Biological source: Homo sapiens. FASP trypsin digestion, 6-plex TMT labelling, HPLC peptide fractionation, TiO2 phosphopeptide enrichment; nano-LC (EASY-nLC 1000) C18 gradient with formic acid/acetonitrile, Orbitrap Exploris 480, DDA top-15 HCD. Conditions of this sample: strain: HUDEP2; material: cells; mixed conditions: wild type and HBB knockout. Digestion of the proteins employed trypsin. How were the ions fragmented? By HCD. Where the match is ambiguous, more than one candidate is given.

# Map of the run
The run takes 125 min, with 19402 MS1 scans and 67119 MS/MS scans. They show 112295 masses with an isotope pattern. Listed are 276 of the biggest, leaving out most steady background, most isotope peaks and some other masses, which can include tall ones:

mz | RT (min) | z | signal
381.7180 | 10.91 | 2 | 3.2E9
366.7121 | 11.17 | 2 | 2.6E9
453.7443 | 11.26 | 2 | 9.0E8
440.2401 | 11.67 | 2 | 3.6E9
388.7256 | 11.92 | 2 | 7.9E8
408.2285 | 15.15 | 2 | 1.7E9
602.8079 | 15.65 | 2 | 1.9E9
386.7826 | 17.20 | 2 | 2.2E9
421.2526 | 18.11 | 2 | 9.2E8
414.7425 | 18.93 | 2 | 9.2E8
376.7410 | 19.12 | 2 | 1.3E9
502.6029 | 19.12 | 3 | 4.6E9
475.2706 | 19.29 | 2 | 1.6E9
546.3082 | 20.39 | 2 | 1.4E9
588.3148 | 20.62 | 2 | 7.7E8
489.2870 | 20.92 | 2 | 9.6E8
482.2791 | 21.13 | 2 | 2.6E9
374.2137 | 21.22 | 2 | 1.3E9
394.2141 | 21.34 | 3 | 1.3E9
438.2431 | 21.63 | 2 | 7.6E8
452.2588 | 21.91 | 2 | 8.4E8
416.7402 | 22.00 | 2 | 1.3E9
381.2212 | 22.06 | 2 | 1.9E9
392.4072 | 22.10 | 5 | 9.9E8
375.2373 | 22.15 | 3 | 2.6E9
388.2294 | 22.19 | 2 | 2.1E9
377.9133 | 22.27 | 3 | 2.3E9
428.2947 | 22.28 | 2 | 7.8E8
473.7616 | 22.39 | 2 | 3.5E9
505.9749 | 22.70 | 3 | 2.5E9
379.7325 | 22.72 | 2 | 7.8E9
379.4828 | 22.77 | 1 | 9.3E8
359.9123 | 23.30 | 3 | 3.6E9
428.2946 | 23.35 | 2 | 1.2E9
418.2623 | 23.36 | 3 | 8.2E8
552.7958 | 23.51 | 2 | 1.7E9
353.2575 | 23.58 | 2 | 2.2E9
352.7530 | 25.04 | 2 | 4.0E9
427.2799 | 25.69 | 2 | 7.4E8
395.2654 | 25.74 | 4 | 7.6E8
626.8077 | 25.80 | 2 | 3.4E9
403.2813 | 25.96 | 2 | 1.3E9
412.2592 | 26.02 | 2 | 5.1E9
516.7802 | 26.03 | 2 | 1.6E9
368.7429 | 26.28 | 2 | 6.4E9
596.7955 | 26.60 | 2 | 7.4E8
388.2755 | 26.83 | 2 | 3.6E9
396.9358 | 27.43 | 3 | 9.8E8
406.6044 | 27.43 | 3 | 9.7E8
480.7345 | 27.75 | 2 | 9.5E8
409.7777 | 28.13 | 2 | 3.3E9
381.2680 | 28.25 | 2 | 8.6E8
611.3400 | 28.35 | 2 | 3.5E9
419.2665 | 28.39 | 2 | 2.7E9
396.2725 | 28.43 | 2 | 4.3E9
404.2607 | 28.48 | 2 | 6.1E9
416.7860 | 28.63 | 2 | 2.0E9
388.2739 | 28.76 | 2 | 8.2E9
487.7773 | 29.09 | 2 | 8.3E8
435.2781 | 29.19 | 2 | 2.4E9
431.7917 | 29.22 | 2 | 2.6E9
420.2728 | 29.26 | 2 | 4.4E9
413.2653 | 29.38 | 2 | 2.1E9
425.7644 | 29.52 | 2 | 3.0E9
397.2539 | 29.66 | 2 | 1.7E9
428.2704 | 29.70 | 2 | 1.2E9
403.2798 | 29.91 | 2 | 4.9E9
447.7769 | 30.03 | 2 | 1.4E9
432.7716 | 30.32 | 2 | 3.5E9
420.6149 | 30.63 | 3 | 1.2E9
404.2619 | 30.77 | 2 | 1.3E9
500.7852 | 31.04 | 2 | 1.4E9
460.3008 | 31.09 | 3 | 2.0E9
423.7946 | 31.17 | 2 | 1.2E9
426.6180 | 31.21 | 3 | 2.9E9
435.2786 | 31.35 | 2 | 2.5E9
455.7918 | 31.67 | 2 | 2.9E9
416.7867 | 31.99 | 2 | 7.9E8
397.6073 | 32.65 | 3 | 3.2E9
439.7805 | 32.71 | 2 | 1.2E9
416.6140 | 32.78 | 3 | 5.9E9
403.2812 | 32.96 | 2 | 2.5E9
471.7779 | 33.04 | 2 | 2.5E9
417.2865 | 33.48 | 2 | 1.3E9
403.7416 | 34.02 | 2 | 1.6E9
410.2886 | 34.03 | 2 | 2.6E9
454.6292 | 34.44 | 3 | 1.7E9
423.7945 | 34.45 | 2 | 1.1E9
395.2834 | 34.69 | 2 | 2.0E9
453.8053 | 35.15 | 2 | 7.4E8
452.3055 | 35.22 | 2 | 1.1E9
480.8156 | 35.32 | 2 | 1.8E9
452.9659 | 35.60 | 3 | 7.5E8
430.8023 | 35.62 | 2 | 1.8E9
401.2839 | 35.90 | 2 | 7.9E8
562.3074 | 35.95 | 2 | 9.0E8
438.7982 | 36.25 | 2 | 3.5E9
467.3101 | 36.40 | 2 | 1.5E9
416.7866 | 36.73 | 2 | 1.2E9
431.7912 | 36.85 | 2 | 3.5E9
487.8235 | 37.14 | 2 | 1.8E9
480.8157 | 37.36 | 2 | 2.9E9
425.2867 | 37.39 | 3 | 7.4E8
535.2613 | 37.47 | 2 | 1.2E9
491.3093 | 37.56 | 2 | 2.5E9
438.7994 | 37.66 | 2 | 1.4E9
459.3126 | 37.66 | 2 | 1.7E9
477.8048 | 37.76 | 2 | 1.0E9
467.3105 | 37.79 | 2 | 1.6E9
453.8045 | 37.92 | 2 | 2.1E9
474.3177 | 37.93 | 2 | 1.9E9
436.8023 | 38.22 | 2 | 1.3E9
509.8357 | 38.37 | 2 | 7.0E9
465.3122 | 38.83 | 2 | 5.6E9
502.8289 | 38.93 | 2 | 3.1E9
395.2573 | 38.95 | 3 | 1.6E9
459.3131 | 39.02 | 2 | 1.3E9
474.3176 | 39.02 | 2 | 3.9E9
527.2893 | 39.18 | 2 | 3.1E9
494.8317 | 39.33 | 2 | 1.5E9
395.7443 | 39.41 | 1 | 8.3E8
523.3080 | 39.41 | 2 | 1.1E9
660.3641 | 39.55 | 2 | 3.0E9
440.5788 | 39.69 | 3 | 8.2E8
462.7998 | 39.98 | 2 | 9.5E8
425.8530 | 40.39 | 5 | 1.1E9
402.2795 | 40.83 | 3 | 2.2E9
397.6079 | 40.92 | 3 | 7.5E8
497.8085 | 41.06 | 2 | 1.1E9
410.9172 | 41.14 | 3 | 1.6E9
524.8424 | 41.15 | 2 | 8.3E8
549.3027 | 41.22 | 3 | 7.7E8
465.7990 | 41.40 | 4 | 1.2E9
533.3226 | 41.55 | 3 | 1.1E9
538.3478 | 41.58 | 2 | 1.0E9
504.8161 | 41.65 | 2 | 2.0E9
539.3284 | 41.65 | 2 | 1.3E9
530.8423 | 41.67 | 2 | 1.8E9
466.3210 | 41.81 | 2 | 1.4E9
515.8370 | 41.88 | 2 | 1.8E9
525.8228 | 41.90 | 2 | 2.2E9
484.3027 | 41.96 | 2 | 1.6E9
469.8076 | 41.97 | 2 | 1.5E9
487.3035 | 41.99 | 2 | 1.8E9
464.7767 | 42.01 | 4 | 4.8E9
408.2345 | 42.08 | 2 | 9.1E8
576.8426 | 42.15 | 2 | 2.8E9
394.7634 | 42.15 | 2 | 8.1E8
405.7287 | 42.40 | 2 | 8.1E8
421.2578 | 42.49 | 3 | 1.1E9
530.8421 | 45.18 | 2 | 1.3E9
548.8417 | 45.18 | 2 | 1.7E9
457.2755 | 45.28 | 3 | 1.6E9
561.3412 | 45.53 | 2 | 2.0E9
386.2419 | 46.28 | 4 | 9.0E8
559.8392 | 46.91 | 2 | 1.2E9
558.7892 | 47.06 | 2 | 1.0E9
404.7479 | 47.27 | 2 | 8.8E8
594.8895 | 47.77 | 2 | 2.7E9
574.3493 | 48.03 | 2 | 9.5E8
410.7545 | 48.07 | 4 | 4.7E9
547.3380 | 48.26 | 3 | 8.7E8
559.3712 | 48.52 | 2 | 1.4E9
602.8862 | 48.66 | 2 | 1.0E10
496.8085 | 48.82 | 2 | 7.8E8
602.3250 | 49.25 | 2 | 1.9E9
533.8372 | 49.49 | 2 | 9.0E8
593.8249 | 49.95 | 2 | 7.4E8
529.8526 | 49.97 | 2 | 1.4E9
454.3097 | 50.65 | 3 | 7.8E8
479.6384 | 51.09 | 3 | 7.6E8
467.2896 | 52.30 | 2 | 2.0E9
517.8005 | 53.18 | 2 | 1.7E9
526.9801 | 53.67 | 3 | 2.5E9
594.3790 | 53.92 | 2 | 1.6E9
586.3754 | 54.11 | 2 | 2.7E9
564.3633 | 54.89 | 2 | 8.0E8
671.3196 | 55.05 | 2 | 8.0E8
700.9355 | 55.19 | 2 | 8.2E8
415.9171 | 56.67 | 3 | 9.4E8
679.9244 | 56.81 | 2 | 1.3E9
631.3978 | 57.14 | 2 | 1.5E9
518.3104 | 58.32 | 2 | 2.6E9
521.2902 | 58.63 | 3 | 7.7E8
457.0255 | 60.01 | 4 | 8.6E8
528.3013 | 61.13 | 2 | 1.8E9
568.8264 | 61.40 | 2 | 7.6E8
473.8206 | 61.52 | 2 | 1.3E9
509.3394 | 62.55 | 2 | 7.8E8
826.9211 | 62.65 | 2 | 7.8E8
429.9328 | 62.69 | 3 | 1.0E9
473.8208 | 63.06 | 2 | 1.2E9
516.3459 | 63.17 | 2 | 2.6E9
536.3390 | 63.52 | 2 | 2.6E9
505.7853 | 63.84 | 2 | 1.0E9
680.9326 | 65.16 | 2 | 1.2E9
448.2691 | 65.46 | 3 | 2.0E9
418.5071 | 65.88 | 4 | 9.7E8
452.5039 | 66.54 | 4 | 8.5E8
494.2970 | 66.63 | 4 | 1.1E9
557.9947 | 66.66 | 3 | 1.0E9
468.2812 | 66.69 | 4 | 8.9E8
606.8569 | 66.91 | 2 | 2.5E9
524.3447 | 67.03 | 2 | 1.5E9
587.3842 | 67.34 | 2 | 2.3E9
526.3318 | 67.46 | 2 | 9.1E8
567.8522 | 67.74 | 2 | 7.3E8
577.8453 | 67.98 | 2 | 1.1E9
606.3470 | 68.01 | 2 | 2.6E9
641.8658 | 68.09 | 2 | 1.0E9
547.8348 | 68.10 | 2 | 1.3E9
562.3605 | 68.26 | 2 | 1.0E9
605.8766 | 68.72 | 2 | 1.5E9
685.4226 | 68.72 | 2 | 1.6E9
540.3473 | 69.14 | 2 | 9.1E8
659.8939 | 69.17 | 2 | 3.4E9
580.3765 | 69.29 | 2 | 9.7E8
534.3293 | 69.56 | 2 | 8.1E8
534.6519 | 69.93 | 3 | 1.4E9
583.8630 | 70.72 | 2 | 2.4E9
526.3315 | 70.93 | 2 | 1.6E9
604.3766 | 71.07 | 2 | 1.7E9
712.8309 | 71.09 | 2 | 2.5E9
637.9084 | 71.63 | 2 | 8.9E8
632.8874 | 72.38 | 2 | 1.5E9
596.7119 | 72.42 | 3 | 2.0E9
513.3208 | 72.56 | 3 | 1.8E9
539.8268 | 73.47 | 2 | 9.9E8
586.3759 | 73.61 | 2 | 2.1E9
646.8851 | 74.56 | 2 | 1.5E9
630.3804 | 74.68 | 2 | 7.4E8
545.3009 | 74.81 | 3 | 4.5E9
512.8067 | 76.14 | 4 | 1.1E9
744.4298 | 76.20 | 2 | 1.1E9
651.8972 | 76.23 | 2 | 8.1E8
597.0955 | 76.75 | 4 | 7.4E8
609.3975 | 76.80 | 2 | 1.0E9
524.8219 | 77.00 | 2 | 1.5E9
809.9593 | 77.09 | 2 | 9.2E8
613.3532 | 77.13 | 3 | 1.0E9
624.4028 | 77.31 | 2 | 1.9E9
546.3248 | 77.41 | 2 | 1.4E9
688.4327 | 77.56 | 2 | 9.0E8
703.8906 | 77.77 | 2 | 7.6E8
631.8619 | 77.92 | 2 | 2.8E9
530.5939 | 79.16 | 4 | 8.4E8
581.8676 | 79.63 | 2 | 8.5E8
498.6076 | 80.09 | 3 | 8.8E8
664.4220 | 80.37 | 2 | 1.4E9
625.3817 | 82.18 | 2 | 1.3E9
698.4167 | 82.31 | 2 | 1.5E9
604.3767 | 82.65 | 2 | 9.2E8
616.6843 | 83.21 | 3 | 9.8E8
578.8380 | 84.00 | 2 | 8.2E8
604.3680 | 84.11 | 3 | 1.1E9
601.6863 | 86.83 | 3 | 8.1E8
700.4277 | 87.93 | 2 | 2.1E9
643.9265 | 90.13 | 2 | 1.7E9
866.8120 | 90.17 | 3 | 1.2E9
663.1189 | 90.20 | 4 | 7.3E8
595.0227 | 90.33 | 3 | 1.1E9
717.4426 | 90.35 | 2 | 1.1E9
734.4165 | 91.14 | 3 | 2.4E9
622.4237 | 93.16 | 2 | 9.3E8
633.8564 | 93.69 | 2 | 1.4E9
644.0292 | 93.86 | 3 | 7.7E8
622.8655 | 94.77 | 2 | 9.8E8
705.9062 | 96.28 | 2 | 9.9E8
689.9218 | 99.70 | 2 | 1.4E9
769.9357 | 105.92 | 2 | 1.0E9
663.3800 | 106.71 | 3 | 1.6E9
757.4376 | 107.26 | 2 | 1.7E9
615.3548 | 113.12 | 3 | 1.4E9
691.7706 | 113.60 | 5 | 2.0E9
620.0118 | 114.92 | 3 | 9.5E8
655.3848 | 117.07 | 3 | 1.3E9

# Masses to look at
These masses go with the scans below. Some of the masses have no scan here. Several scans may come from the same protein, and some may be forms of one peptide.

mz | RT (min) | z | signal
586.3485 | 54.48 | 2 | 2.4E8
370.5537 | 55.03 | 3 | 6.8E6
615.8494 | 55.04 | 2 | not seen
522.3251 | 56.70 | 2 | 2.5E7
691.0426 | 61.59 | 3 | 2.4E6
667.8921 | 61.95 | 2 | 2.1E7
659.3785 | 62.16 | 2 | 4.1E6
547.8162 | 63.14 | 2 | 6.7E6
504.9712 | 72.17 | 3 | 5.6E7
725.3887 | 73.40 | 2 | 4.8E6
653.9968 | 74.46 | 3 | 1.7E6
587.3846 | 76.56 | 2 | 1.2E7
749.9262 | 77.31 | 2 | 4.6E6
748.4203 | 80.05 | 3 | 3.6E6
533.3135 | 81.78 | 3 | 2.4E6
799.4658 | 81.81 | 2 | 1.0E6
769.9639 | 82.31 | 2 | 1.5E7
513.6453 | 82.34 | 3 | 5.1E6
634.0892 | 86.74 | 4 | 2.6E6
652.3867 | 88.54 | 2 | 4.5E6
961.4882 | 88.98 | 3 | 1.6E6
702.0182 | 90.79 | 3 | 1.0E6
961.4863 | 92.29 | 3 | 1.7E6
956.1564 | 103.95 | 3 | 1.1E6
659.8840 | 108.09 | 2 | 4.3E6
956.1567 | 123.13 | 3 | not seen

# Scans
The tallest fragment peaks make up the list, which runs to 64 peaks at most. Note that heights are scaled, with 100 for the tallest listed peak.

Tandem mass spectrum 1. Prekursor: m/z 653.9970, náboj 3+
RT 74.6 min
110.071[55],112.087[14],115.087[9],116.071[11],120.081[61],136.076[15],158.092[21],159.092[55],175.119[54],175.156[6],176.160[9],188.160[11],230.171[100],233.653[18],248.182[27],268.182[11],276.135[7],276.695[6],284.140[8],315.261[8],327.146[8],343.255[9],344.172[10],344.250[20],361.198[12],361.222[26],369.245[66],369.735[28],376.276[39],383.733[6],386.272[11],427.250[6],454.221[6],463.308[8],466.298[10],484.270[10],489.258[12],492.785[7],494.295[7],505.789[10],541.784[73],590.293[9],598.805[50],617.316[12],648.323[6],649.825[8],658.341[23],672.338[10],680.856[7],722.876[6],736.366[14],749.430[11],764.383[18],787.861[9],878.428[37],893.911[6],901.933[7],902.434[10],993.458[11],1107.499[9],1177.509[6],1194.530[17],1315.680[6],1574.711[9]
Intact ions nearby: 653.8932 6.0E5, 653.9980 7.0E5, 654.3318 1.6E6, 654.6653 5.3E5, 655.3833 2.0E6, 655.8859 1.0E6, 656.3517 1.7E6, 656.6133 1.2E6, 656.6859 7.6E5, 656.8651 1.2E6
Best hit: [TMT6plex]-RPPWSNDNFQQWR 99%
From: NFX1-type zinc finger-containing protein 1 (ZNFX1, Q9P2E3)
Marked peaks: 175.119: y(1), 361.198: y(2), 489.258: y(3), 617.316: y(4), 764.383: y(5), 878.428: y(6), 993.458: y(7), 1107.499: y(8), 1194.530: y(9), 1574.711: y(12), 787.861: y(12)(2+), 386.272: b(1), 383.733: b(4)(2+), 427.250: b(5)(2+), 484.270: b(6)(2+), 541.784: b(7)(2+), 598.805: b(8)(2+), 672.338: b(9)(2+), 736.366: b(10)(2+), 158.092: y(1)-NH3, 344.172: y(2)-NH3, 1177.509: y(9)-NH3, 466.298: b(2)-NH3, 233.653: b(2)-NH3(2+), 749.430: b(4)-NH3, 590.293: b(8)-NH3(2+), 648.323: parent-NH3(3+), 276.135: FQ internal, 284.140: PW internal, 112.087: R-NH3 immonium, 120.081: F immonium, 159.092: W immonium, 230.171: whole tag

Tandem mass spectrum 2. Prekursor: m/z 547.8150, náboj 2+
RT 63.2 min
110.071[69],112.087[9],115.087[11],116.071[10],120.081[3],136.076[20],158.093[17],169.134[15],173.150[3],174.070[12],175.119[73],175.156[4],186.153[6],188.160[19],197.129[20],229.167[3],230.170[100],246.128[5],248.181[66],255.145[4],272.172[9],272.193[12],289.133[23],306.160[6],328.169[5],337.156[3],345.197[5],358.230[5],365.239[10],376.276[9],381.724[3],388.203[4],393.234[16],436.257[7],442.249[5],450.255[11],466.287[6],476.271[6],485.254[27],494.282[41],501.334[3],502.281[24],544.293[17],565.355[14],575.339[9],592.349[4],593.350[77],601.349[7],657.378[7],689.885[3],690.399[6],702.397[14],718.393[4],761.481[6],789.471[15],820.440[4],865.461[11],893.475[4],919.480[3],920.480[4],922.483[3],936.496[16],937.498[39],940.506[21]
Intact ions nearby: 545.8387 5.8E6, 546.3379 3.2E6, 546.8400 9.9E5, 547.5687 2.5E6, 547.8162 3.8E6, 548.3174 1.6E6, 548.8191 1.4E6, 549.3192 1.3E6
Best hit: [TMT6plex]-YTVPVMR 99%
From: Mediator of RNA polymerase II transcription subunit 12 (MED12, Q93074)
Marked peaks: 175.119: y(1), 306.160: y(2), 502.281: y(4), 601.349: y(5), 702.397: y(6), 393.234: b(1), 494.282: b(2), 593.350: b(3), 690.399: b(4), 789.471: b(5), 158.093: y(1)-NH3, 289.133: y(2)-NH3, 388.203: y(3)-NH3, 485.254: y(4)-NH3, 476.271: b(2)-H2O, 575.339: b(3)-H2O, 365.239: a(1), 466.287: a(2), 565.355: a(3), 761.481: a(5), 169.134: VP-CO internal, 197.129: VP internal, 328.169: PVM internal, 112.087: R-NH3 immonium, 136.076: Y immonium, 230.170: whole tag

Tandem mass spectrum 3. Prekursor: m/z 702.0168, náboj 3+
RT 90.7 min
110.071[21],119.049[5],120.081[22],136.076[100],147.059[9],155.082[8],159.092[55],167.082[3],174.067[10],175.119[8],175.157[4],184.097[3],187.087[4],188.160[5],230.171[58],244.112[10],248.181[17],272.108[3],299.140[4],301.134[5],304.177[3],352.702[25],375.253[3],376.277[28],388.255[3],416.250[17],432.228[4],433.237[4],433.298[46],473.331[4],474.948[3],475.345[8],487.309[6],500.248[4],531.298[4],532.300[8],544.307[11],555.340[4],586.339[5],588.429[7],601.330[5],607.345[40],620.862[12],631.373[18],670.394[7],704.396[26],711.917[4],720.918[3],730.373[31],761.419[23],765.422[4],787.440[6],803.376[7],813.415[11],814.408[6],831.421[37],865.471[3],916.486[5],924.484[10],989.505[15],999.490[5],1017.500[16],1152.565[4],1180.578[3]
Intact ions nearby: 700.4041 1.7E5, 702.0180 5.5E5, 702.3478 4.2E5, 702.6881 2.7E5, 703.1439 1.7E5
Best hit: [+229.1629]-WQGETWYYGPC[+71.0371]GK[+229.1629] 90%
From: Bromodomain adjacent to zinc finger domain protein 2A (BAZ2A, Q9UIF9)
Marked peaks: 376.277: y(1), 433.298: y(2), 607.345: y(3), 304.177: y(3)(2+), 704.396: y(4), 352.702: y(4)(2+), 761.419: y(5), 924.484: y(6), 416.250: b(1), 544.307: b(2), 601.330: b(3), 730.373: b(4), 831.421: b(5), 1017.500: b(6), 813.415: b(5)-H2O, 999.490: b(6)-H2O, 388.255: a(1), 989.505: a(6), 155.082: GP internal, 244.112: PC[+71.0371]-CO internal, 272.108: PC[+71.0371] internal, 136.076: Y immonium, 159.092: W immonium, 230.171: whole tag

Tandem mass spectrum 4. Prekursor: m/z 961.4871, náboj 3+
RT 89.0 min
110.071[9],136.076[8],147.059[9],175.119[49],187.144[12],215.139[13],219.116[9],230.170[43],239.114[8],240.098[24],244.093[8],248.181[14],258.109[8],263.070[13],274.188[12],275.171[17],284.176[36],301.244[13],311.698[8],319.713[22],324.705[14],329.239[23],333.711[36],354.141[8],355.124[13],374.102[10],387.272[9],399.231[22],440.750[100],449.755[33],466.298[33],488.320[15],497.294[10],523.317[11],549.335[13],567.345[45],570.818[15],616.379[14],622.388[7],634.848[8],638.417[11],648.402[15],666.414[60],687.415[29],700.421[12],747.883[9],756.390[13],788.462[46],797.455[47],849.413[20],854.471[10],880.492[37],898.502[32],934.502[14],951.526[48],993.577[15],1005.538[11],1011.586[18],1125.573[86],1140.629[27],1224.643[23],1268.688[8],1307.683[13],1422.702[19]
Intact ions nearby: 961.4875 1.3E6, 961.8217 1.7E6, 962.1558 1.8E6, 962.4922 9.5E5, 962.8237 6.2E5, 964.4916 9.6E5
Best hit: [+229.1629]-VHTVMTLEQQDM[+15.9949]VC[+71.0371]YTAQTLVR 90%
From: Interleukin enhancer-binding factor 2 (ILF2, Q12905)
Marked peaks: 175.119: y(1), 274.188: y(2), 387.272: y(3), 488.320: y(4), 616.379: y(5), 687.415: y(6), 788.462: y(7), 951.526: y(8), 1125.573: y(9), 1224.643: y(10), 329.239: b(1), 466.298: b(2), 567.345: b(3), 284.176: b(3)(2+), 666.414: b(4), 333.711: b(4)(2+), 797.455: b(5), 399.231: b(5)(2+), 898.502: b(6), 449.755: b(6)(2+), 1011.586: b(7), 1140.629: b(8), 570.818: b(8)(2+), 1268.688: b(9), 634.848: b(9)(2+), 756.390: b(11)(2+), 934.502: y(8)-NH3, 1307.683: y(11)-CH4SO, 1422.702: y(12)-CH4SO, 549.335: b(3)-H2O, 275.171: b(3)-H2O(2+), 648.402: b(4)-H2O, 324.705: b(4)-H2O(2+), 880.492: b(6)-H2O, 440.750: b(6)-H2O(2+), 993.577: b(7)-H2O, 497.294: b(7)-H2O(2+), 747.883: b(11)-NH3(2+), 301.244: a(1), 638.417: a(4), 187.144: TL-CO internal, 215.139: TL internal, 239.114: HT internal, 240.098: EQ-H2O internal, 244.093: QD internal, 258.109: EQ internal, 263.070: DM[+15.9949] internal, 110.071: H immonium, 136.076: Y immonium, 230.170: whole tag

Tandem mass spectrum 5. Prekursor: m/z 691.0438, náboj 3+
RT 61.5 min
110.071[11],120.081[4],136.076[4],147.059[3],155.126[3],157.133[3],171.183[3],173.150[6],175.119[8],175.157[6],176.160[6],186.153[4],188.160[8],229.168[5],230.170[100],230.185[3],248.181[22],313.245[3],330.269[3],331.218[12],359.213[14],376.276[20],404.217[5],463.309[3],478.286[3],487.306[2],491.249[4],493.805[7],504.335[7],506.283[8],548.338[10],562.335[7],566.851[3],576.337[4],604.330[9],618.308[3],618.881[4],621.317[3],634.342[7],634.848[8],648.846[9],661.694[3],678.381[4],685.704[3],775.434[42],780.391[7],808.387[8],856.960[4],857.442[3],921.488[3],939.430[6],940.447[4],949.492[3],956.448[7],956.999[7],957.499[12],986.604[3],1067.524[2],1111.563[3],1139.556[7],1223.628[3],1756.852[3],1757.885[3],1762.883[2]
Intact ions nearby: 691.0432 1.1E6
Best hit: [+229.1629]-EFQC[+71.0371]MK[+229.1629]PC[+71.0371]QK[+229.1629] 90%
From: NFX1-type zinc finger-containing protein 1 (ZNFX1, Q9P2E3)
Marked peaks: 376.276: y(1), 504.335: y(2), 678.381: y(3), 775.434: y(4), 566.851: y(5)(2+), 856.960: y(9)(2+), 359.213: b(1), 506.283: b(2), 634.342: b(3), 808.387: b(4), 939.430: b(5), 648.846: b(6)(2+), 487.306: y(2)-NH3, 331.218: a(1), 478.286: a(2), 780.391: a(4), 120.081: F immonium, 230.170: whole tag

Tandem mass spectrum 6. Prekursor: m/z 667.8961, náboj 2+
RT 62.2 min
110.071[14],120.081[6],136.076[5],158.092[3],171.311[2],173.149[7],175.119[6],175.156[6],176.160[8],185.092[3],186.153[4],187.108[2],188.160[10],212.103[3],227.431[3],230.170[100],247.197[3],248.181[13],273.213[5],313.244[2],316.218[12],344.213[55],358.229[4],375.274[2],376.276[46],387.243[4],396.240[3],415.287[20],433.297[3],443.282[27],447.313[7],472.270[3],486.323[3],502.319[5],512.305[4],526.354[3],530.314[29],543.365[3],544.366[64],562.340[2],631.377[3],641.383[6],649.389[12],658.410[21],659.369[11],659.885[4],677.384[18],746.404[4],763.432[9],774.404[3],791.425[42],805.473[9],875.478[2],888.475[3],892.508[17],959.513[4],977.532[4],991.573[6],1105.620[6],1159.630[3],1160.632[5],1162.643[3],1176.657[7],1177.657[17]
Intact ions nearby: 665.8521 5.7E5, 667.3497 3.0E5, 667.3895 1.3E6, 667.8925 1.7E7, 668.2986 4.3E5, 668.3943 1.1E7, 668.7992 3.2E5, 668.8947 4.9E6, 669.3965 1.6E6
Best hit: [TMT6plex]-NVSFNPAK[TMT6plex] 99%
From: Mediator of RNA polymerase II transcription subunit 12 (MED12, Q93074)
Marked peaks: 376.276: y(1), 447.313: y(2), 544.366: y(3), 658.410: y(4), 805.473: y(5), 892.508: y(6), 991.573: y(7), 344.213: b(1), 443.282: b(2), 530.314: b(3), 677.384: b(4), 791.425: b(5), 888.475: b(6), 959.513: b(7), 526.354: y(3)-H2O, 641.383: y(4)-NH3, 875.478: y(6)-NH3, 512.305: b(3)-H2O, 774.404: b(5)-NH3, 316.218: a(1), 415.287: a(2), 502.319: a(3), 649.389: a(4), 763.432: a(5), 187.108: VS internal, 212.103: NP internal, 120.081: F immonium, 230.170: whole tag

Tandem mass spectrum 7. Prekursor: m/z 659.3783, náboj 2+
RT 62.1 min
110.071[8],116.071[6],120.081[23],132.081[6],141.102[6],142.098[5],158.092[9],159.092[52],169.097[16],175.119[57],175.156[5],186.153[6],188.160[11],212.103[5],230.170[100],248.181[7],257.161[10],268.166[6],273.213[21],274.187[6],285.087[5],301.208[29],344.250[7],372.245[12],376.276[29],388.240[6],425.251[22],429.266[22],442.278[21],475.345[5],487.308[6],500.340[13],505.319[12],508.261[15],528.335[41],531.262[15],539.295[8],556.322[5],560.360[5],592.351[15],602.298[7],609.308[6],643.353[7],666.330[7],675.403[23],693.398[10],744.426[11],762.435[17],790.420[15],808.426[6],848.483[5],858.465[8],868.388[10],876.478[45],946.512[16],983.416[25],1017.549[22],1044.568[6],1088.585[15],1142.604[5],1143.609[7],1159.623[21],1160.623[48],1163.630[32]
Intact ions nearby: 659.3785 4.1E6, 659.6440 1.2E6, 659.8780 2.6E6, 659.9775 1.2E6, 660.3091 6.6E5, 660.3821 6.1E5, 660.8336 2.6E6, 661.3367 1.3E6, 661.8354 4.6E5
Best hit: [TMT6plex]-AAGVFSNPAVR 99%
From: Secretory carrier-associated membrane protein 3 (SCAMP3, O14828)
Marked peaks: 175.119: y(1), 274.187: y(2), 442.278: y(4), 556.322: y(5), 643.353: y(6), 790.420: y(7), 946.512: y(9), 1017.549: y(10), 301.208: b(1), 372.245: b(2), 429.266: b(3), 528.335: b(4), 675.403: b(5), 762.435: b(6), 876.478: b(7), 1044.568: b(9), 158.092: y(1)-NH3, 257.161: y(2)-NH3, 425.251: y(4)-NH3, 539.295: y(5)-NH3, 744.426: b(6)-H2O, 858.465: b(7)-H2O, 273.213: a(1), 344.250: a(2), 500.340: a(4), 848.483: a(7), 141.102: PA-CO internal, 169.097: PA internal, 212.103: NP internal, 268.166: PAV internal, 120.081: F immonium, 230.170: whole tag

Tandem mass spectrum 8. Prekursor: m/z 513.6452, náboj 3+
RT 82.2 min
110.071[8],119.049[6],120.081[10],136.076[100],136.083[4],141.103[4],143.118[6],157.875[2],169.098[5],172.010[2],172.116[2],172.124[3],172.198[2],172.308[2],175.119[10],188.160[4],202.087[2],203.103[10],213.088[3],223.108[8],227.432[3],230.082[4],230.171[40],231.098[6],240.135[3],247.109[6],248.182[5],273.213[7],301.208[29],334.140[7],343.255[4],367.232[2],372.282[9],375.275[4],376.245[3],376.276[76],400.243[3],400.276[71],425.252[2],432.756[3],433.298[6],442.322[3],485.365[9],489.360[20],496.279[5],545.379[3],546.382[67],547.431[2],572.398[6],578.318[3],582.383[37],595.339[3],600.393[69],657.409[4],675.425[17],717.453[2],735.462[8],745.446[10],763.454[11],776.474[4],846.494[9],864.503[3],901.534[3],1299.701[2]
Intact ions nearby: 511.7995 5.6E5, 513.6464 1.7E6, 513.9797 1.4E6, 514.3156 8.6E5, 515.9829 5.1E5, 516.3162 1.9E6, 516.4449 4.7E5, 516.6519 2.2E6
Best hit: [TMT6plex]-AVISYTEGLK[TMT6plex] 99%
From: Tetratricopeptide repeat protein 4 (TTC4, O95801)
Marked peaks: 376.276: y(1), 489.360: y(2), 546.382: y(3), 675.425: y(4), 776.474: y(5), 301.208: b(1), 400.276: b(2), 600.393: b(4), 763.454: b(5), 864.503: b(6), 657.409: y(4)-H2O, 582.383: b(4)-H2O, 745.446: b(5)-H2O, 846.494: b(6)-H2O, 273.213: a(1), 372.282: a(2), 485.365: a(3), 572.398: a(4), 735.462: a(5), 203.103: TE-CO internal, 213.088: TE-H2O internal, 231.098: TE internal, 136.076: Y immonium, 230.171: whole tag

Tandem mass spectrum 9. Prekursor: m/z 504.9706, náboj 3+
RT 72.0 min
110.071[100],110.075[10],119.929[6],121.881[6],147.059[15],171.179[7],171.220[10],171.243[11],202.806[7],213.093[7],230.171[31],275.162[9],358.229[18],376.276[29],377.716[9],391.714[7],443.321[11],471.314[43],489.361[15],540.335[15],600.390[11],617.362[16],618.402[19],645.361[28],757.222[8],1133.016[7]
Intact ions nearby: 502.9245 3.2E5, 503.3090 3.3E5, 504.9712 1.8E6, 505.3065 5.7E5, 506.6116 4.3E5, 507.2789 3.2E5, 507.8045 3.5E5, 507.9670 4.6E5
Best hit: [+229.1629]-GALC[+71.0371]HLELK[+229.1629] 90%
From: Tetratricopeptide repeat protein 4 (TTC4, O95801)
Marked peaks: 376.276: y(1), 489.361: y(2), 618.402: y(3), 358.229: b(2), 471.314: b(3), 645.361: b(4), 391.714: b(5)(2+), 600.390: y(3)-H2O, 443.321: a(3), 617.362: a(4), 110.071: H immonium, 230.171: whole tag

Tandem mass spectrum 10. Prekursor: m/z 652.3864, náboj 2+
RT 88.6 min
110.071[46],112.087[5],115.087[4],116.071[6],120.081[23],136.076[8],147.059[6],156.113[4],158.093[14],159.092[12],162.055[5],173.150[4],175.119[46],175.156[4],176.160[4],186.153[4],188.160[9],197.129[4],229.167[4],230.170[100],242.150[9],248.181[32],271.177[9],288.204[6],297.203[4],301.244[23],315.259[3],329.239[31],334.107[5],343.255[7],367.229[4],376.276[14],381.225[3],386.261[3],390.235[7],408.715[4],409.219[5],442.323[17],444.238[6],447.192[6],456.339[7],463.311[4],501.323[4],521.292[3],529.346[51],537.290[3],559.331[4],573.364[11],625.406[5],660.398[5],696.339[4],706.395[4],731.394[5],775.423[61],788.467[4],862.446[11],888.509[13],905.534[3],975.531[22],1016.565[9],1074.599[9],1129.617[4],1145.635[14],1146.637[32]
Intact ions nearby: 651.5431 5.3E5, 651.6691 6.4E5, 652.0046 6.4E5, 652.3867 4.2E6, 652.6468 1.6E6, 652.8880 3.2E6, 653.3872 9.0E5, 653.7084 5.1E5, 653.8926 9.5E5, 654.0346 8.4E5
Best hit: [TMT6plex]-VIMSDLQIR 99%
From: Bromodomain adjacent to zinc finger domain protein 2A (BAZ2A, Q9UIF9)
Marked peaks: 175.119: y(1), 288.204: y(2), 529.346: y(4), 862.446: y(7), 975.531: y(8), 329.239: b(1), 442.323: b(2), 573.364: b(3), 660.398: b(4), 775.423: b(5), 888.509: b(6), 1016.565: b(7), 158.093: y(1)-NH3, 271.177: y(2)-NH3, 301.244: a(1), 242.150: LQ internal, 334.107: MSD internal, 447.192: IMSD internal, 112.087: R-NH3 immonium, 230.170: whole tag

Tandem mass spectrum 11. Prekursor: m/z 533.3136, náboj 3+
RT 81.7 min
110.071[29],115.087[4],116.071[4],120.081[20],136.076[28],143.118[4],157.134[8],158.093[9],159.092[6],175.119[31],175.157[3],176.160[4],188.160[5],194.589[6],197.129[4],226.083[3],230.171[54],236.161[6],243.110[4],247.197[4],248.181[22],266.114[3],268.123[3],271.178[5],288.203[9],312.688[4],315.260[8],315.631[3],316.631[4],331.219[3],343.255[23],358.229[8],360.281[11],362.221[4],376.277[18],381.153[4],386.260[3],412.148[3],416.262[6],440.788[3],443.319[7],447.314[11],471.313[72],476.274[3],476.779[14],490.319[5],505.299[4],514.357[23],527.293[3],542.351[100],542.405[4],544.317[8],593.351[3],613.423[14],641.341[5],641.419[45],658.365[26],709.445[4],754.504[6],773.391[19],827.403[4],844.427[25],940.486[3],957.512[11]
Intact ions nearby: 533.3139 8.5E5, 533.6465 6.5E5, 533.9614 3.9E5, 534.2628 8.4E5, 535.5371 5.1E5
Best hit: [TMT6plex]-LQAVLADNQQLR 99%
From: Cyclic AMP-dependent transcription factor ATF-6 beta (ATF6B, Q99941)
Marked peaks: 175.119: y(1), 288.203: y(2), 416.262: y(3), 544.317: y(4), 658.365: y(5), 773.391: y(6), 844.427: y(7), 957.512: y(8), 343.255: b(1), 471.313: b(2), 542.351: b(3), 641.419: b(4), 754.504: b(5), 158.093: y(1)-NH3, 271.178: y(2)-NH3, 527.293: y(4)-NH3, 641.341: y(5)-NH3, 827.403: y(7)-NH3, 940.486: y(8)-NH3, 315.260: a(1), 443.319: a(2), 514.357: a(3), 613.423: a(4), 243.110: NQ internal, 230.171: whole tag

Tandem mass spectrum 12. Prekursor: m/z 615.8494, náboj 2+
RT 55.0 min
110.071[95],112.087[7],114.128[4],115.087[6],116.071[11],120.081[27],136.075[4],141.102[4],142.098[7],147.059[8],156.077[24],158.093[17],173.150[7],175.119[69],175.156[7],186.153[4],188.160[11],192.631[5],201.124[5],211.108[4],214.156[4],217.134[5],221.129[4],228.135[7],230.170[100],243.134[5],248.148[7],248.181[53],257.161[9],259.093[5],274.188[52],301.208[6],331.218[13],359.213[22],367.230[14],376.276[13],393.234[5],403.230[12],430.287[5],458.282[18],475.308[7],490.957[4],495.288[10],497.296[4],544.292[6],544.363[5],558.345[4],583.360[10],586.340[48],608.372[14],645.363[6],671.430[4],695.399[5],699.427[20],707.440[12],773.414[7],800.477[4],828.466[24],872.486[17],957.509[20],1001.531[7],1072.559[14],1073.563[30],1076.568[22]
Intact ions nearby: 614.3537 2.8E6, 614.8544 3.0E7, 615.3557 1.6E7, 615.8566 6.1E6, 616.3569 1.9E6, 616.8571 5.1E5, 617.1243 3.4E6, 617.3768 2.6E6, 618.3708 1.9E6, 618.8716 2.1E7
Best hit: [TMT6plex]-EVQIEEVR 99%
From: Interleukin enhancer-binding factor 2 (ILF2, Q12905)
Marked peaks: 175.119: y(1), 274.188: y(2), 403.230: y(3), 645.363: y(5), 773.414: y(6), 872.486: y(7), 359.213: b(1), 458.282: b(2), 586.340: b(3), 699.427: b(4), 828.466: b(5), 957.509: b(6), 158.093: y(1)-NH3, 257.161: y(2)-NH3, 331.218: a(1), 430.287: a(2), 558.345: a(3), 671.430: a(4), 800.477: a(5), 112.087: R-NH3 immonium, 230.170: whole tag

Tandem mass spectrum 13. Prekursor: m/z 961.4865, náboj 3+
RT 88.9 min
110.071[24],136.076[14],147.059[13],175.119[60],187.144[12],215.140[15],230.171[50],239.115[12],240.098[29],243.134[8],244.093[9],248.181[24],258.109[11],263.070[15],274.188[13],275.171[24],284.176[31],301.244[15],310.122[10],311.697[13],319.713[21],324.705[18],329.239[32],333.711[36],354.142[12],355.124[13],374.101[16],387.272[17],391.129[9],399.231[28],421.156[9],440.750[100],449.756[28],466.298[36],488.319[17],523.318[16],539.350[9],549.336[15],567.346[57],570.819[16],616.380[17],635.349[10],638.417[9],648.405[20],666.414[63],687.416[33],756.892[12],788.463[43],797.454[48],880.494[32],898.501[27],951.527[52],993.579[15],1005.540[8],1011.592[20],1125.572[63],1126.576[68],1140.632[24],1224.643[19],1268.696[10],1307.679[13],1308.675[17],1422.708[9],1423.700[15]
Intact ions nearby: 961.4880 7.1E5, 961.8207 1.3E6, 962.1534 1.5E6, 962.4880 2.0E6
The same precursor as scan 4 and at about the same time. The peaks in common include that scan's y(3), y(4), y(5), y(6), y(7), y(8), y(9) and y(10).
Best hit: [+229.1629]-VHTVMTLEQQDM[+15.9949]VC[+71.0371]YTAQTLVR 90%
From: Interleukin enhancer-binding factor 2 (ILF2, Q12905)
Marked peaks: 175.119: y(1), 274.188: y(2), 387.272: y(3), 488.319: y(4), 616.380: y(5), 687.416: y(6), 788.463: y(7), 951.527: y(8), 1125.572: y(9), 1224.643: y(10), 329.239: b(1), 466.298: b(2), 567.346: b(3), 284.176: b(3)(2+), 666.414: b(4), 333.711: b(4)(2+), 797.454: b(5), 399.231: b(5)(2+), 898.501: b(6), 449.756: b(6)(2+), 1011.592: b(7), 1140.632: b(8), 570.819: b(8)(2+), 1268.696: b(9), 1307.679: y(11)-CH4SO, 1422.708: y(12)-CH4SO, 549.336: b(3)-H2O, 275.171: b(3)-H2O(2+), 648.405: b(4)-H2O, 324.705: b(4)-H2O(2+), 880.494: b(6)-H2O, 440.750: b(6)-H2O(2+), 993.579: b(7)-H2O, 301.244: a(1), 539.350: a(3), 638.417: a(4), 187.144: TL-CO internal, 215.140: TL internal, 239.115: HT internal, 240.098: EQ-H2O internal, 243.134: LE internal, 244.093: QD internal, 258.109: EQ internal, 263.070: DM[+15.9949] internal, 391.129: QDM[+15.9949] internal, 421.156: M[+15.9949]VC[+71.0371] internal, 110.071: H immonium, 136.076: Y immonium, 230.171: whole tag, 1126.576: y(9) 13C, 1308.675: y(11)-CH4SO 13C, 1423.700: y(12)-CH4SO 13C

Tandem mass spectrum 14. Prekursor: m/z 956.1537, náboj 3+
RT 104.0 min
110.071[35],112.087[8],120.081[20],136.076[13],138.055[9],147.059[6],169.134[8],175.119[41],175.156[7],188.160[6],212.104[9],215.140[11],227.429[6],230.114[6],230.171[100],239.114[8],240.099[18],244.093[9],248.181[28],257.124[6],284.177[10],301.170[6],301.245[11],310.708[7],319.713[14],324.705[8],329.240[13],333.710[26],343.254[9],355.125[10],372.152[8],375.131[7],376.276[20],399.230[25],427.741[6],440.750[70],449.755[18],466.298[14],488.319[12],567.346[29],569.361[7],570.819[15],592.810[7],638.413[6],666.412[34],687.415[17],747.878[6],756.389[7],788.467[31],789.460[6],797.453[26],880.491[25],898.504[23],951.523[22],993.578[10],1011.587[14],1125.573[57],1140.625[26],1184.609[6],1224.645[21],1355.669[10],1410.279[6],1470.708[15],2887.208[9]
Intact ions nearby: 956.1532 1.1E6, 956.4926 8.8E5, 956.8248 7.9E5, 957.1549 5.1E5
Relative to scan 13, this peptide measures about 16.00 Da lighter. Shared peaks include scan 13's b(8)(2+), y(1), y(4), y(6), y(7), y(8), y(9) and y(10).
Best hit: [+229.1629]-VHTVMTLEQQDMVC[+71.0371]YTAQTLVR 90%
From: Interleukin enhancer-binding factor 2 (ILF2, Q12905)
Marked peaks: 175.119: y(1), 488.319: y(4), 687.415: y(6), 788.467: y(7), 951.523: y(8), 1125.573: y(9), 1224.645: y(10), 1355.669: y(11), 1470.708: y(12), 329.240: b(1), 466.298: b(2), 567.346: b(3), 284.177: b(3)(2+), 666.412: b(4), 333.710: b(4)(2+), 797.453: b(5), 399.230: b(5)(2+), 898.504: b(6), 449.755: b(6)(2+), 1011.587: b(7), 1140.625: b(8), 570.819: b(8)(2+), 756.389: b(11)(2+), 324.705: b(4)-H2O(2+), 880.491: b(6)-H2O, 440.750: b(6)-H2O(2+), 993.578: b(7)-H2O, 747.878: b(11)-NH3(2+), 301.245: a(1), 212.104: QT-H2O internal, 215.140: TL internal, 230.114: QT internal, 239.114: HT internal, 244.093: QD internal, 257.124: QQ internal, 372.152: QQD internal, 375.131: QDM internal, 110.071: H immonium, 112.087: R-NH3 immonium, 136.076: Y immonium, 230.171: whole tag

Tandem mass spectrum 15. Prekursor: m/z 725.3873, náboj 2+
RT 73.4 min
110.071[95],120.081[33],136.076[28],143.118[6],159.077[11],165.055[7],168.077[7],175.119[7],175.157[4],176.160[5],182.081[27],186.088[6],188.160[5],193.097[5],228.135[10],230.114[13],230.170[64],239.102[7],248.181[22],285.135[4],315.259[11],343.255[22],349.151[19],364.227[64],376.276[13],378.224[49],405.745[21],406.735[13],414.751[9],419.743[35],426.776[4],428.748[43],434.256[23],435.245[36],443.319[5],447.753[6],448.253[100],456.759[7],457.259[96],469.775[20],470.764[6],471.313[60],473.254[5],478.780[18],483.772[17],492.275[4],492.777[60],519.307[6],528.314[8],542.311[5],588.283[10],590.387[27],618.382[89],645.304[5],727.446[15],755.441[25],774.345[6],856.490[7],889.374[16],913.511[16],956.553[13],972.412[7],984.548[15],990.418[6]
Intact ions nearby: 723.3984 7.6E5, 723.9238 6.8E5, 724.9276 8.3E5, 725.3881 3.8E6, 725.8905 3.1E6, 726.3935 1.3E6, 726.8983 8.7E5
Best hit: [TMT6plex]-LQFHTGAVQGY 99%
From: Tensin-3 (TNS3, Q68CZ2)
Marked peaks: 182.081: y(1), 239.102: y(2), 343.255: b(1), 471.313: b(2), 618.382: b(3), 755.441: b(4), 856.490: b(5), 428.748: b(5)(2+), 913.511: b(6), 457.259: b(6)(2+), 984.548: b(7), 492.777: b(7)(2+), 542.311: b(8)(2+), 349.151: y(3)-H2O, 419.743: b(5)-H2O(2+), 448.253: b(6)-H2O(2+), 483.772: b(7)-H2O(2+), 315.259: a(1), 443.319: a(2), 590.387: a(3), 727.446: a(4), 956.553: a(7), 159.077: TG internal, 186.088: QG internal, 228.135: VQ internal, 230.114: TGA internal, 285.135: FH internal, 110.071: H immonium, 120.081: F immonium, 136.076: Y immonium, 230.170: whole tag

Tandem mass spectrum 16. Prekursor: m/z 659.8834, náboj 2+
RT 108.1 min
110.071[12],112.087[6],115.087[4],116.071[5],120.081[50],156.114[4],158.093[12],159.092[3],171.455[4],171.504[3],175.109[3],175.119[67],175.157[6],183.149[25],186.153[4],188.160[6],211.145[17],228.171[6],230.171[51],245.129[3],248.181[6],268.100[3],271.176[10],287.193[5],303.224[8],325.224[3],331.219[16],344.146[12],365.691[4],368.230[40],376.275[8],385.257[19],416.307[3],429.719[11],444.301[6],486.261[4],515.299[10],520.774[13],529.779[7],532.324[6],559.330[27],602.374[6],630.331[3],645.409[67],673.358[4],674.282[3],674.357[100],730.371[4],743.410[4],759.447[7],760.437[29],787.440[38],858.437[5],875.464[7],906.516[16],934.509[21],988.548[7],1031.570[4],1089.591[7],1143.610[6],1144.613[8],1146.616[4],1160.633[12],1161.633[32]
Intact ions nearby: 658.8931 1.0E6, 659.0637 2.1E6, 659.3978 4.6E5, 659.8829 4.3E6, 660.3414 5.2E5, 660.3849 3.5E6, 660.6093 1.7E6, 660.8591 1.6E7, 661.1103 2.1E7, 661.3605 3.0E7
Best hit: [TMT6plex]-TLDDLFPLR 99%
From: 5'-3' exoribonuclease 1 (XRN1, Q8IZH2)
Marked peaks: 175.119: y(1), 385.257: y(3), 532.324: y(4), 645.409: y(5), 760.437: y(6), 875.464: y(7), 988.548: y(8), 331.219: b(1), 444.301: b(2), 559.330: b(3), 674.357: b(4), 787.440: b(5), 934.509: b(6), 1031.570: b(7), 158.093: y(1)-NH3, 271.176: y(2)-NH3, 368.230: y(3)-NH3, 515.299: y(4)-NH3, 743.410: y(6)-NH3, 858.437: y(7)-NH3, 429.719: y(7)-NH3(2+), 486.261: y(8)-NH3(2+), 303.224: a(1), 416.307: a(2), 759.447: a(5), 906.516: a(6), 183.149: PL-CO internal, 211.145: PL internal, 245.129: FP internal, 344.146: LDD internal, 112.087: R-NH3 immonium, 120.081: F immonium, 230.171: whole tag

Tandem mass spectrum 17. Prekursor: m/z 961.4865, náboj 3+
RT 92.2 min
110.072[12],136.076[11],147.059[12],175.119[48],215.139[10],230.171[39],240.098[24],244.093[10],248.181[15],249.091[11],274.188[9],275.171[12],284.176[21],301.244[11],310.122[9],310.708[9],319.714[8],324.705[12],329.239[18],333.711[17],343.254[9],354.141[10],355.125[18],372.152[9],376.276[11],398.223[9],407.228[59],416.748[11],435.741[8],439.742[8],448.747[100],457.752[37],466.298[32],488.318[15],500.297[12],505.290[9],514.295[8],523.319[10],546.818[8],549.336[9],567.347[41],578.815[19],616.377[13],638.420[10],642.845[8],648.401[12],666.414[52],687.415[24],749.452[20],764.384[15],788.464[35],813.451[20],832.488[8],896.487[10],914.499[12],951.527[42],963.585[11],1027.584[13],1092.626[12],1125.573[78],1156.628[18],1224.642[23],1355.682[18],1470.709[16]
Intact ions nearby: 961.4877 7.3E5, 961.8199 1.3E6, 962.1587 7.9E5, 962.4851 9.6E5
Same precursor as scan 13, but 3 min later. A modification may sit on another residue here, which would move the fragments between the two sites. The peaks in common include that scan's y(2), y(4), y(5), y(6), y(7), y(8), y(9) and y(10).
Best hit: [+229.1629]-VHTVM[+15.9949]TLEQQDMVC[+71.0371]YTAQTLVR 90%
From: Interleukin enhancer-binding factor 2 (ILF2, Q12905)
Marked peaks: 175.119: y(1), 274.188: y(2), 488.318: y(4), 616.377: y(5), 687.415: y(6), 788.464: y(7), 951.527: y(8), 1125.573: y(9), 1224.642: y(10), 1355.682: y(11), 1470.709: y(12), 329.239: b(1), 466.298: b(2), 567.347: b(3), 284.176: b(3)(2+), 666.414: b(4), 333.711: b(4)(2+), 813.451: b(5), 407.228: b(5)(2+), 914.499: b(6), 457.752: b(6)(2+), 1027.584: b(7), 514.295: b(7)(2+), 1156.628: b(8), 578.815: b(8)(2+), 642.845: b(9)(2+), 764.384: b(11)(2+), 549.336: b(3)-H2O, 275.171: b(3)-H2O(2+), 648.401: b(4)-H2O, 324.705: b(4)-H2O(2+), 749.452: b(5)-CH4SO, 398.223: b(5)-H2O(2+), 896.487: b(6)-H2O, 448.747: b(6)-H2O(2+), 963.585: b(7)-CH4SO, 505.290: b(7)-H2O(2+), 1092.626: b(8)-CH4SO, 301.244: a(1), 638.420: a(4), 215.139: TL internal, 244.093: QD internal, 249.091: M[+15.9949]T internal, 372.152: QQD internal, 110.072: H immonium, 136.076: Y immonium, 230.171: whole tag

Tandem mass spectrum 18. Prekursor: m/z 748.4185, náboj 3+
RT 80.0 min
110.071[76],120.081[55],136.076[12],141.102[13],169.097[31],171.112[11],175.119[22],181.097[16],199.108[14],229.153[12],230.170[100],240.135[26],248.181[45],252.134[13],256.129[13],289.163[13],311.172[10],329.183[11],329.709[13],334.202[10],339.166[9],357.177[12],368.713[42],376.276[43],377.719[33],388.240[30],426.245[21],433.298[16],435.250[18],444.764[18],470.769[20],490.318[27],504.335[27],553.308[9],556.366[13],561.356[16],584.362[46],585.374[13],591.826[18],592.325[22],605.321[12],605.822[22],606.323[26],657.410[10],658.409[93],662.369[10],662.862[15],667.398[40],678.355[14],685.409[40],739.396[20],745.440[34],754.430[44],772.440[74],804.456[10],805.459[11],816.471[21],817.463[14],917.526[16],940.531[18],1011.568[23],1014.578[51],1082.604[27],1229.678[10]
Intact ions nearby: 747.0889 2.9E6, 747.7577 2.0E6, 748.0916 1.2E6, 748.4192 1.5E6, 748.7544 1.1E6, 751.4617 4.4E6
Best hit: [TMT6plex]-ASPVTSPAAAFPTASPANK[TMT6plex] 99%
From: Bromodomain adjacent to zinc finger domain protein 2A (BAZ2A, Q9UIF9)
Marked peaks: 376.276: y(1), 490.318: y(2), 561.356: y(3), 658.409: y(4), 329.709: y(4)(2+), 745.440: y(5), 816.471: y(6), 917.526: y(7), 1014.578: y(8), 388.240: b(2), 584.362: b(4), 685.409: b(5), 772.440: b(6), 940.531: b(8), 1011.568: b(9), 1082.604: b(10), 1229.678: b(11), 667.398: b(5)-H2O, 754.430: b(6)-H2O, 556.366: a(4), 657.410: a(5), 141.102: PA-CO internal, 169.097: PA internal, 171.112: PT-CO internal, 181.097: PT-H2O internal, 199.108: PT internal, 240.135: PAA internal, 256.129: SPA internal, 311.172: PAAA internal, 357.177: TSPA internal, 120.081: F immonium, 230.170: whole tag

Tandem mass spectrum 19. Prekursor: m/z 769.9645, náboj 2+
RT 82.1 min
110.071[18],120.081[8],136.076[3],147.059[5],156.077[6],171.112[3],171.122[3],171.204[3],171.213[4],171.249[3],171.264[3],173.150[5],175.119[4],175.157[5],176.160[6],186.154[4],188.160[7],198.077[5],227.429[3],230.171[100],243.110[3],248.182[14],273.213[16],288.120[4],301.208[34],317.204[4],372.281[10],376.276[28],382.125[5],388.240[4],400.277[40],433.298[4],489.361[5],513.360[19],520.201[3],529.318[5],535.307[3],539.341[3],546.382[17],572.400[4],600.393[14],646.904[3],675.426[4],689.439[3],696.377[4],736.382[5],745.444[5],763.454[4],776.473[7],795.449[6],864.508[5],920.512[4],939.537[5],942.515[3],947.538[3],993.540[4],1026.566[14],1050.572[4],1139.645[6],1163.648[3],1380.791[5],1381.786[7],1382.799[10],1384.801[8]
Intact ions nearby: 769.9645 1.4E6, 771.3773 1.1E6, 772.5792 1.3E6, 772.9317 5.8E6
Same neutral mass as scan 8, at another charge and at about the same time. Shared peaks include scan 8's b(4), b(5), b(6), y(1), y(2), y(3), y(4) and y(5).
Best hit: [TMT6plex]-AVISYTEGLK[TMT6plex] 99%
From: Tetratricopeptide repeat protein 4 (TTC4, O95801)
Marked peaks: 376.276: y(1), 489.361: y(2), 546.382: y(3), 675.426: y(4), 776.473: y(5), 939.537: y(6), 1026.566: y(7), 1139.645: y(8), 301.208: b(1), 400.277: b(2), 513.360: b(3), 600.393: b(4), 763.454: b(5), 864.508: b(6), 993.540: b(7), 1050.572: b(8), 1163.648: b(9), 745.444: b(5)-H2O, 273.213: a(1), 372.281: a(2), 572.400: a(4), 171.112: GL internal, 288.120: TEG internal, 136.076: Y immonium, 230.171: whole tag

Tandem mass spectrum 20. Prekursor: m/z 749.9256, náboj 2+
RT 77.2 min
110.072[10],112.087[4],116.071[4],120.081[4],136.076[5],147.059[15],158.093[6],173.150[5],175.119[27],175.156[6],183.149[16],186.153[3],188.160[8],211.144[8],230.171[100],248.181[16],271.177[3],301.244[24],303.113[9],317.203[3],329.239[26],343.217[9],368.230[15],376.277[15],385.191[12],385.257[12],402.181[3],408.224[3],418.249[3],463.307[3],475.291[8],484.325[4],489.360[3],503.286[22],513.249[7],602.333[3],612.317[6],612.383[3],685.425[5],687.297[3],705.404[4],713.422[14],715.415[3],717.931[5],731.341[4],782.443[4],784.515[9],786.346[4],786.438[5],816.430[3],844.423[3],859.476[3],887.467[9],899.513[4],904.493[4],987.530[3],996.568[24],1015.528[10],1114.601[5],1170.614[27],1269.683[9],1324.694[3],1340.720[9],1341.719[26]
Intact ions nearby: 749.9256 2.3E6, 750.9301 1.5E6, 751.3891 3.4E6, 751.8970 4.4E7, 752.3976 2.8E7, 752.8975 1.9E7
Best hit: [+229.1629]-VC[+71.0371]PIC[+71.0371]QVPIR 90%
From: NFX1-type zinc finger-containing protein 1 (ZNFX1, Q9P2E3)
Marked peaks: 175.119: y(1), 385.257: y(3), 484.325: y(4), 612.383: y(5), 786.438: y(6), 899.513: y(7), 996.568: y(8), 1170.614: y(9), 329.239: b(1), 503.286: b(2), 713.422: b(4), 887.467: b(5), 1015.528: b(6), 1114.601: b(7), 158.093: y(1)-NH3, 271.177: y(2)-NH3, 368.230: y(3)-NH3, 301.244: a(1), 475.291: a(2), 685.425: a(4), 859.476: a(5), 987.530: a(6), 385.191: C[+71.0371]PI internal, 402.181: C[+71.0371]QV internal, 513.249: PIC[+71.0371]Q internal, 612.317: PIC[+71.0371]QV internal, 112.087: R-NH3 immonium, 230.171: whole tag

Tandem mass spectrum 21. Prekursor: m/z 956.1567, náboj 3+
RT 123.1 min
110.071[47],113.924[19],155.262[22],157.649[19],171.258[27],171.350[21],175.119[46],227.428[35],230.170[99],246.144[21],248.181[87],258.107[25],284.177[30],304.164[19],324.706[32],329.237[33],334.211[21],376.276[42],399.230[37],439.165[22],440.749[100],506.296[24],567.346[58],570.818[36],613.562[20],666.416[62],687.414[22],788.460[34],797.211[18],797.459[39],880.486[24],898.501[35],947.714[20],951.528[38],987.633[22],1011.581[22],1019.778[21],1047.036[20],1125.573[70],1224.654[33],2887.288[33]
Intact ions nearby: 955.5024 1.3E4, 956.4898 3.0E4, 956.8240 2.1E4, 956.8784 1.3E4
The same precursor as scan 14, but 19 min later. The peaks in common include that scan's b(7), b(8)(2+), y(1), y(6), y(7), y(8), y(9) and y(10).
Best hit: [+229.1629]-VHTVMTLEQQDMVC[+71.0371]YTAQTLVR 90%
From: Interleukin enhancer-binding factor 2 (ILF2, Q12905)
Marked peaks: 175.119: y(1), 687.414: y(6), 788.460: y(7), 951.528: y(8), 1125.573: y(9), 1224.654: y(10), 329.237: b(1), 567.346: b(3), 284.177: b(3)(2+), 666.416: b(4), 797.459: b(5), 399.230: b(5)(2+), 898.501: b(6), 1011.581: b(7), 506.296: b(7)(2+), 570.818: b(8)(2+), 324.706: b(4)-H2O(2+), 880.486: b(6)-H2O, 440.749: b(6)-H2O(2+), 258.107: EQ internal, 439.165: C[+71.0371]YT internal, 110.071: H immonium, 230.170: whole tag

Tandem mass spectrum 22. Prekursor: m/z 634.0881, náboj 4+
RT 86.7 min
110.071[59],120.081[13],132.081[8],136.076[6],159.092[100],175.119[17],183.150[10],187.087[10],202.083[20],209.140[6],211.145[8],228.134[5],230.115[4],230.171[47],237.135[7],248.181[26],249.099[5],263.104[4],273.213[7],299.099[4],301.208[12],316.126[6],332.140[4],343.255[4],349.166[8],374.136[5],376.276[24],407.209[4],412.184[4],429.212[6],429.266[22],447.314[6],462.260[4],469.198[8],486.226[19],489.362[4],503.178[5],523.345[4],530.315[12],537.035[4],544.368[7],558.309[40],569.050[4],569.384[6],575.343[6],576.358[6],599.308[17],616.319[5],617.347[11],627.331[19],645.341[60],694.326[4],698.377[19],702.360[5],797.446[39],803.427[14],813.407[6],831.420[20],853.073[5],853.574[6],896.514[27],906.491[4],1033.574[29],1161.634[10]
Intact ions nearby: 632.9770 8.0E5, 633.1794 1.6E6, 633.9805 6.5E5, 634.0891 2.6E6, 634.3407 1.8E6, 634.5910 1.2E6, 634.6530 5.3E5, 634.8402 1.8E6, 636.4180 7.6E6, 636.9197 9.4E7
Best hit: [+229.1629]-AQESWLNSNLQHVVVIHC[+71.0371]R 90%
From: Tensin-3 (TNS3, Q68CZ2)
Marked peaks: 175.119: y(1), 349.166: y(2), 486.226: y(3), 599.308: y(4), 698.377: y(5), 797.446: y(6), 896.514: y(7), 1033.574: y(8), 1161.634: y(9), 702.360: y(17)(3+), 301.208: b(1), 429.266: b(2), 558.309: b(3), 645.341: b(4), 831.420: b(5), 332.140: y(2)-NH3, 469.198: y(3)-NH3, 627.331: b(4)-H2O, 813.407: b(5)-H2O, 273.213: a(1), 530.315: a(3), 617.347: a(4), 803.427: a(5), 202.083: NS internal, 209.140: HV-CO internal, 228.134: LN internal, 237.135: HV internal, 316.126: NSN internal, 429.212: LNSN internal, 110.071: H immonium, 159.092: W immonium, 230.171: whole tag

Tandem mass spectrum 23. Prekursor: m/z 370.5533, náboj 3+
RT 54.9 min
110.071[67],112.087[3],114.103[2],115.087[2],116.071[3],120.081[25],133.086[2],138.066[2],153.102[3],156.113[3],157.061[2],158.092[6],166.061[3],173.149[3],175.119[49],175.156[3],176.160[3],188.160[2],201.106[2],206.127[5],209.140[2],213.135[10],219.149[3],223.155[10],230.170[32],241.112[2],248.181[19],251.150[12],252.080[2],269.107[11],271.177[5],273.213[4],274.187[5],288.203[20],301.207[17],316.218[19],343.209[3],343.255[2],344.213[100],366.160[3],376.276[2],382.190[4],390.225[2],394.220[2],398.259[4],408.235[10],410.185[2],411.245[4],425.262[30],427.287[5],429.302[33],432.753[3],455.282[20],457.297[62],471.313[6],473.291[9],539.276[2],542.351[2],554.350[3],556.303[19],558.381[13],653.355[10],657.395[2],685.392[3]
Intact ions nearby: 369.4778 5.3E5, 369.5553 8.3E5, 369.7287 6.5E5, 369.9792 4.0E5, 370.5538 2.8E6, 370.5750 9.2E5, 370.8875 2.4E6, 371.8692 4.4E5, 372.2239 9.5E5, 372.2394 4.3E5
Best hit: [TMT6plex]-NLPMHLR 99%
From: NFX1-type zinc finger-containing protein 1 (ZNFX1, Q9P2E3)
Marked peaks: 175.119: y(1), 288.203: y(2), 425.262: y(3), 213.135: y(3)(2+), 556.303: y(4), 653.355: y(5), 344.213: b(1), 457.297: b(2), 554.350: b(3), 685.392: b(4), 158.092: y(1)-NH3, 271.177: y(2)-NH3, 408.235: y(3)-NH3, 539.276: y(4)-NH3, 316.218: a(1), 429.302: a(2), 657.395: a(4), 223.155: HL-CO internal, 241.112: MH-CO internal, 251.150: HL internal, 269.107: MH internal, 366.160: PMH internal, 382.190: MHL internal, 110.071: H immonium, 112.087: R-NH3 immonium, 230.170: whole tag

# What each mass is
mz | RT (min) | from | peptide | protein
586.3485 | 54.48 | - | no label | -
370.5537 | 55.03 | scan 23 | [TMT6plex]-NLPMHLR | ZNFX1
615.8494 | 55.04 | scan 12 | [TMT6plex]-EVQIEEVR | ILF2
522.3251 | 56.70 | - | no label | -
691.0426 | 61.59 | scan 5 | [+229.1629]-EFQC[+71.0371]MK[+229.1629]PC[+71.0371]QK[+229.1629] | ZNFX1
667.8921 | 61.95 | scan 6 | [TMT6plex]-NVSFNPAK[TMT6plex] | MED12
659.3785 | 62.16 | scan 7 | [TMT6plex]-AAGVFSNPAVR | SCAMP3
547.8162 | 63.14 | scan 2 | [TMT6plex]-YTVPVMR | MED12
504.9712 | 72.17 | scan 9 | [+229.1629]-GALC[+71.0371]HLELK[+229.1629] | TTC4
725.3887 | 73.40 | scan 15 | [TMT6plex]-LQFHTGAVQGY | TNS3
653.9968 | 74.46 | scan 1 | [TMT6plex]-RPPWSNDNFQQWR | ZNFX1
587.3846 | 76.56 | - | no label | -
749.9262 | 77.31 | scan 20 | [+229.1629]-VC[+71.0371]PIC[+71.0371]QVPIR | ZNFX1
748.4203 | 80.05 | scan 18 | [TMT6plex]-ASPVTSPAAAFPTASPANK[TMT6plex] | BAZ2A
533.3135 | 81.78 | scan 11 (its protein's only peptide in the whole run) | [TMT6plex]-LQAVLADNQQLR | ATF6B (rests on one peptide)
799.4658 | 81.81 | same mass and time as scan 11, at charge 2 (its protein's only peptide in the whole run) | [TMT6plex]-LQAVLADNQQLR | ATF6B (rests on one peptide)
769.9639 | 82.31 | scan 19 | [TMT6plex]-AVISYTEGLK[TMT6plex] | TTC4
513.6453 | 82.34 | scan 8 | [TMT6plex]-AVISYTEGLK[TMT6plex] | TTC4
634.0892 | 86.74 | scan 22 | [+229.1629]-AQESWLNSNLQHVVVIHC[+71.0371]R | TNS3
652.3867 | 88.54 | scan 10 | [TMT6plex]-VIMSDLQIR | BAZ2A
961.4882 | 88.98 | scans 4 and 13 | [+229.1629]-VHTVMTLEQQDM[+15.9949]VC[+71.0371]YTAQTLVR | ILF2
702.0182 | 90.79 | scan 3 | [+229.1629]-WQGETWYYGPC[+71.0371]GK[+229.1629] | BAZ2A
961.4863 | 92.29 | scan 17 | [+229.1629]-VHTVM[+15.9949]TLEQQDMVC[+71.0371]YTAQTLVR | ILF2
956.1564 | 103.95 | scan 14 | [+229.1629]-VHTVMTLEQQDMVC[+71.0371]YTAQTLVR | ILF2
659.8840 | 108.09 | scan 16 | [TMT6plex]-TLDDLFPLR | XRN1
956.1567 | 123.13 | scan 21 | [+229.1629]-VHTVMTLEQQDMVC[+71.0371]YTAQTLVR | ILF2

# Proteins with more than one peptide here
- Scans 1, 5, 20 and 23: 4 peptides of NFX1-type zinc finger-containing protein 1 (ZNFX1, Q9P2E3). These scans cover residues 116-128, 706-712, 1315-1324 and 1618-1627 of its 1918 residues.
- Scans 2 and 6: 2 peptides of Mediator of RNA polymerase II transcription subunit 12 (MED12, Q93074). These scans cover residues 61-68 and 149-155 of its 2177 residues.
- Scans 3, 10 and 18: 3 peptides of Bromodomain adjacent to zinc finger domain protein 2A (BAZ2A, Q9UIF9). These scans cover residues 495-513, 573-585 and 1528-1536 of its 1905 residues.
- Scans 4, 12, 13, 14, 17 and 21: 2 peptides of Interleukin enhancer-binding factor 2 (ILF2, Q12905). These scans cover residues 96-103 and 298-319 of its 390 residues.
- Scans 8, 9 and 19: 2 peptides of Tetratricopeptide repeat protein 4 (TTC4, O95801). These scans cover residues 98-107 and 157-165 of its 387 residues.
- Scans 15 and 22: 2 peptides of Tensin-3 (TNS3, Q68CZ2). These scans cover residues 90-108 and 260-270 of its 1445 residues.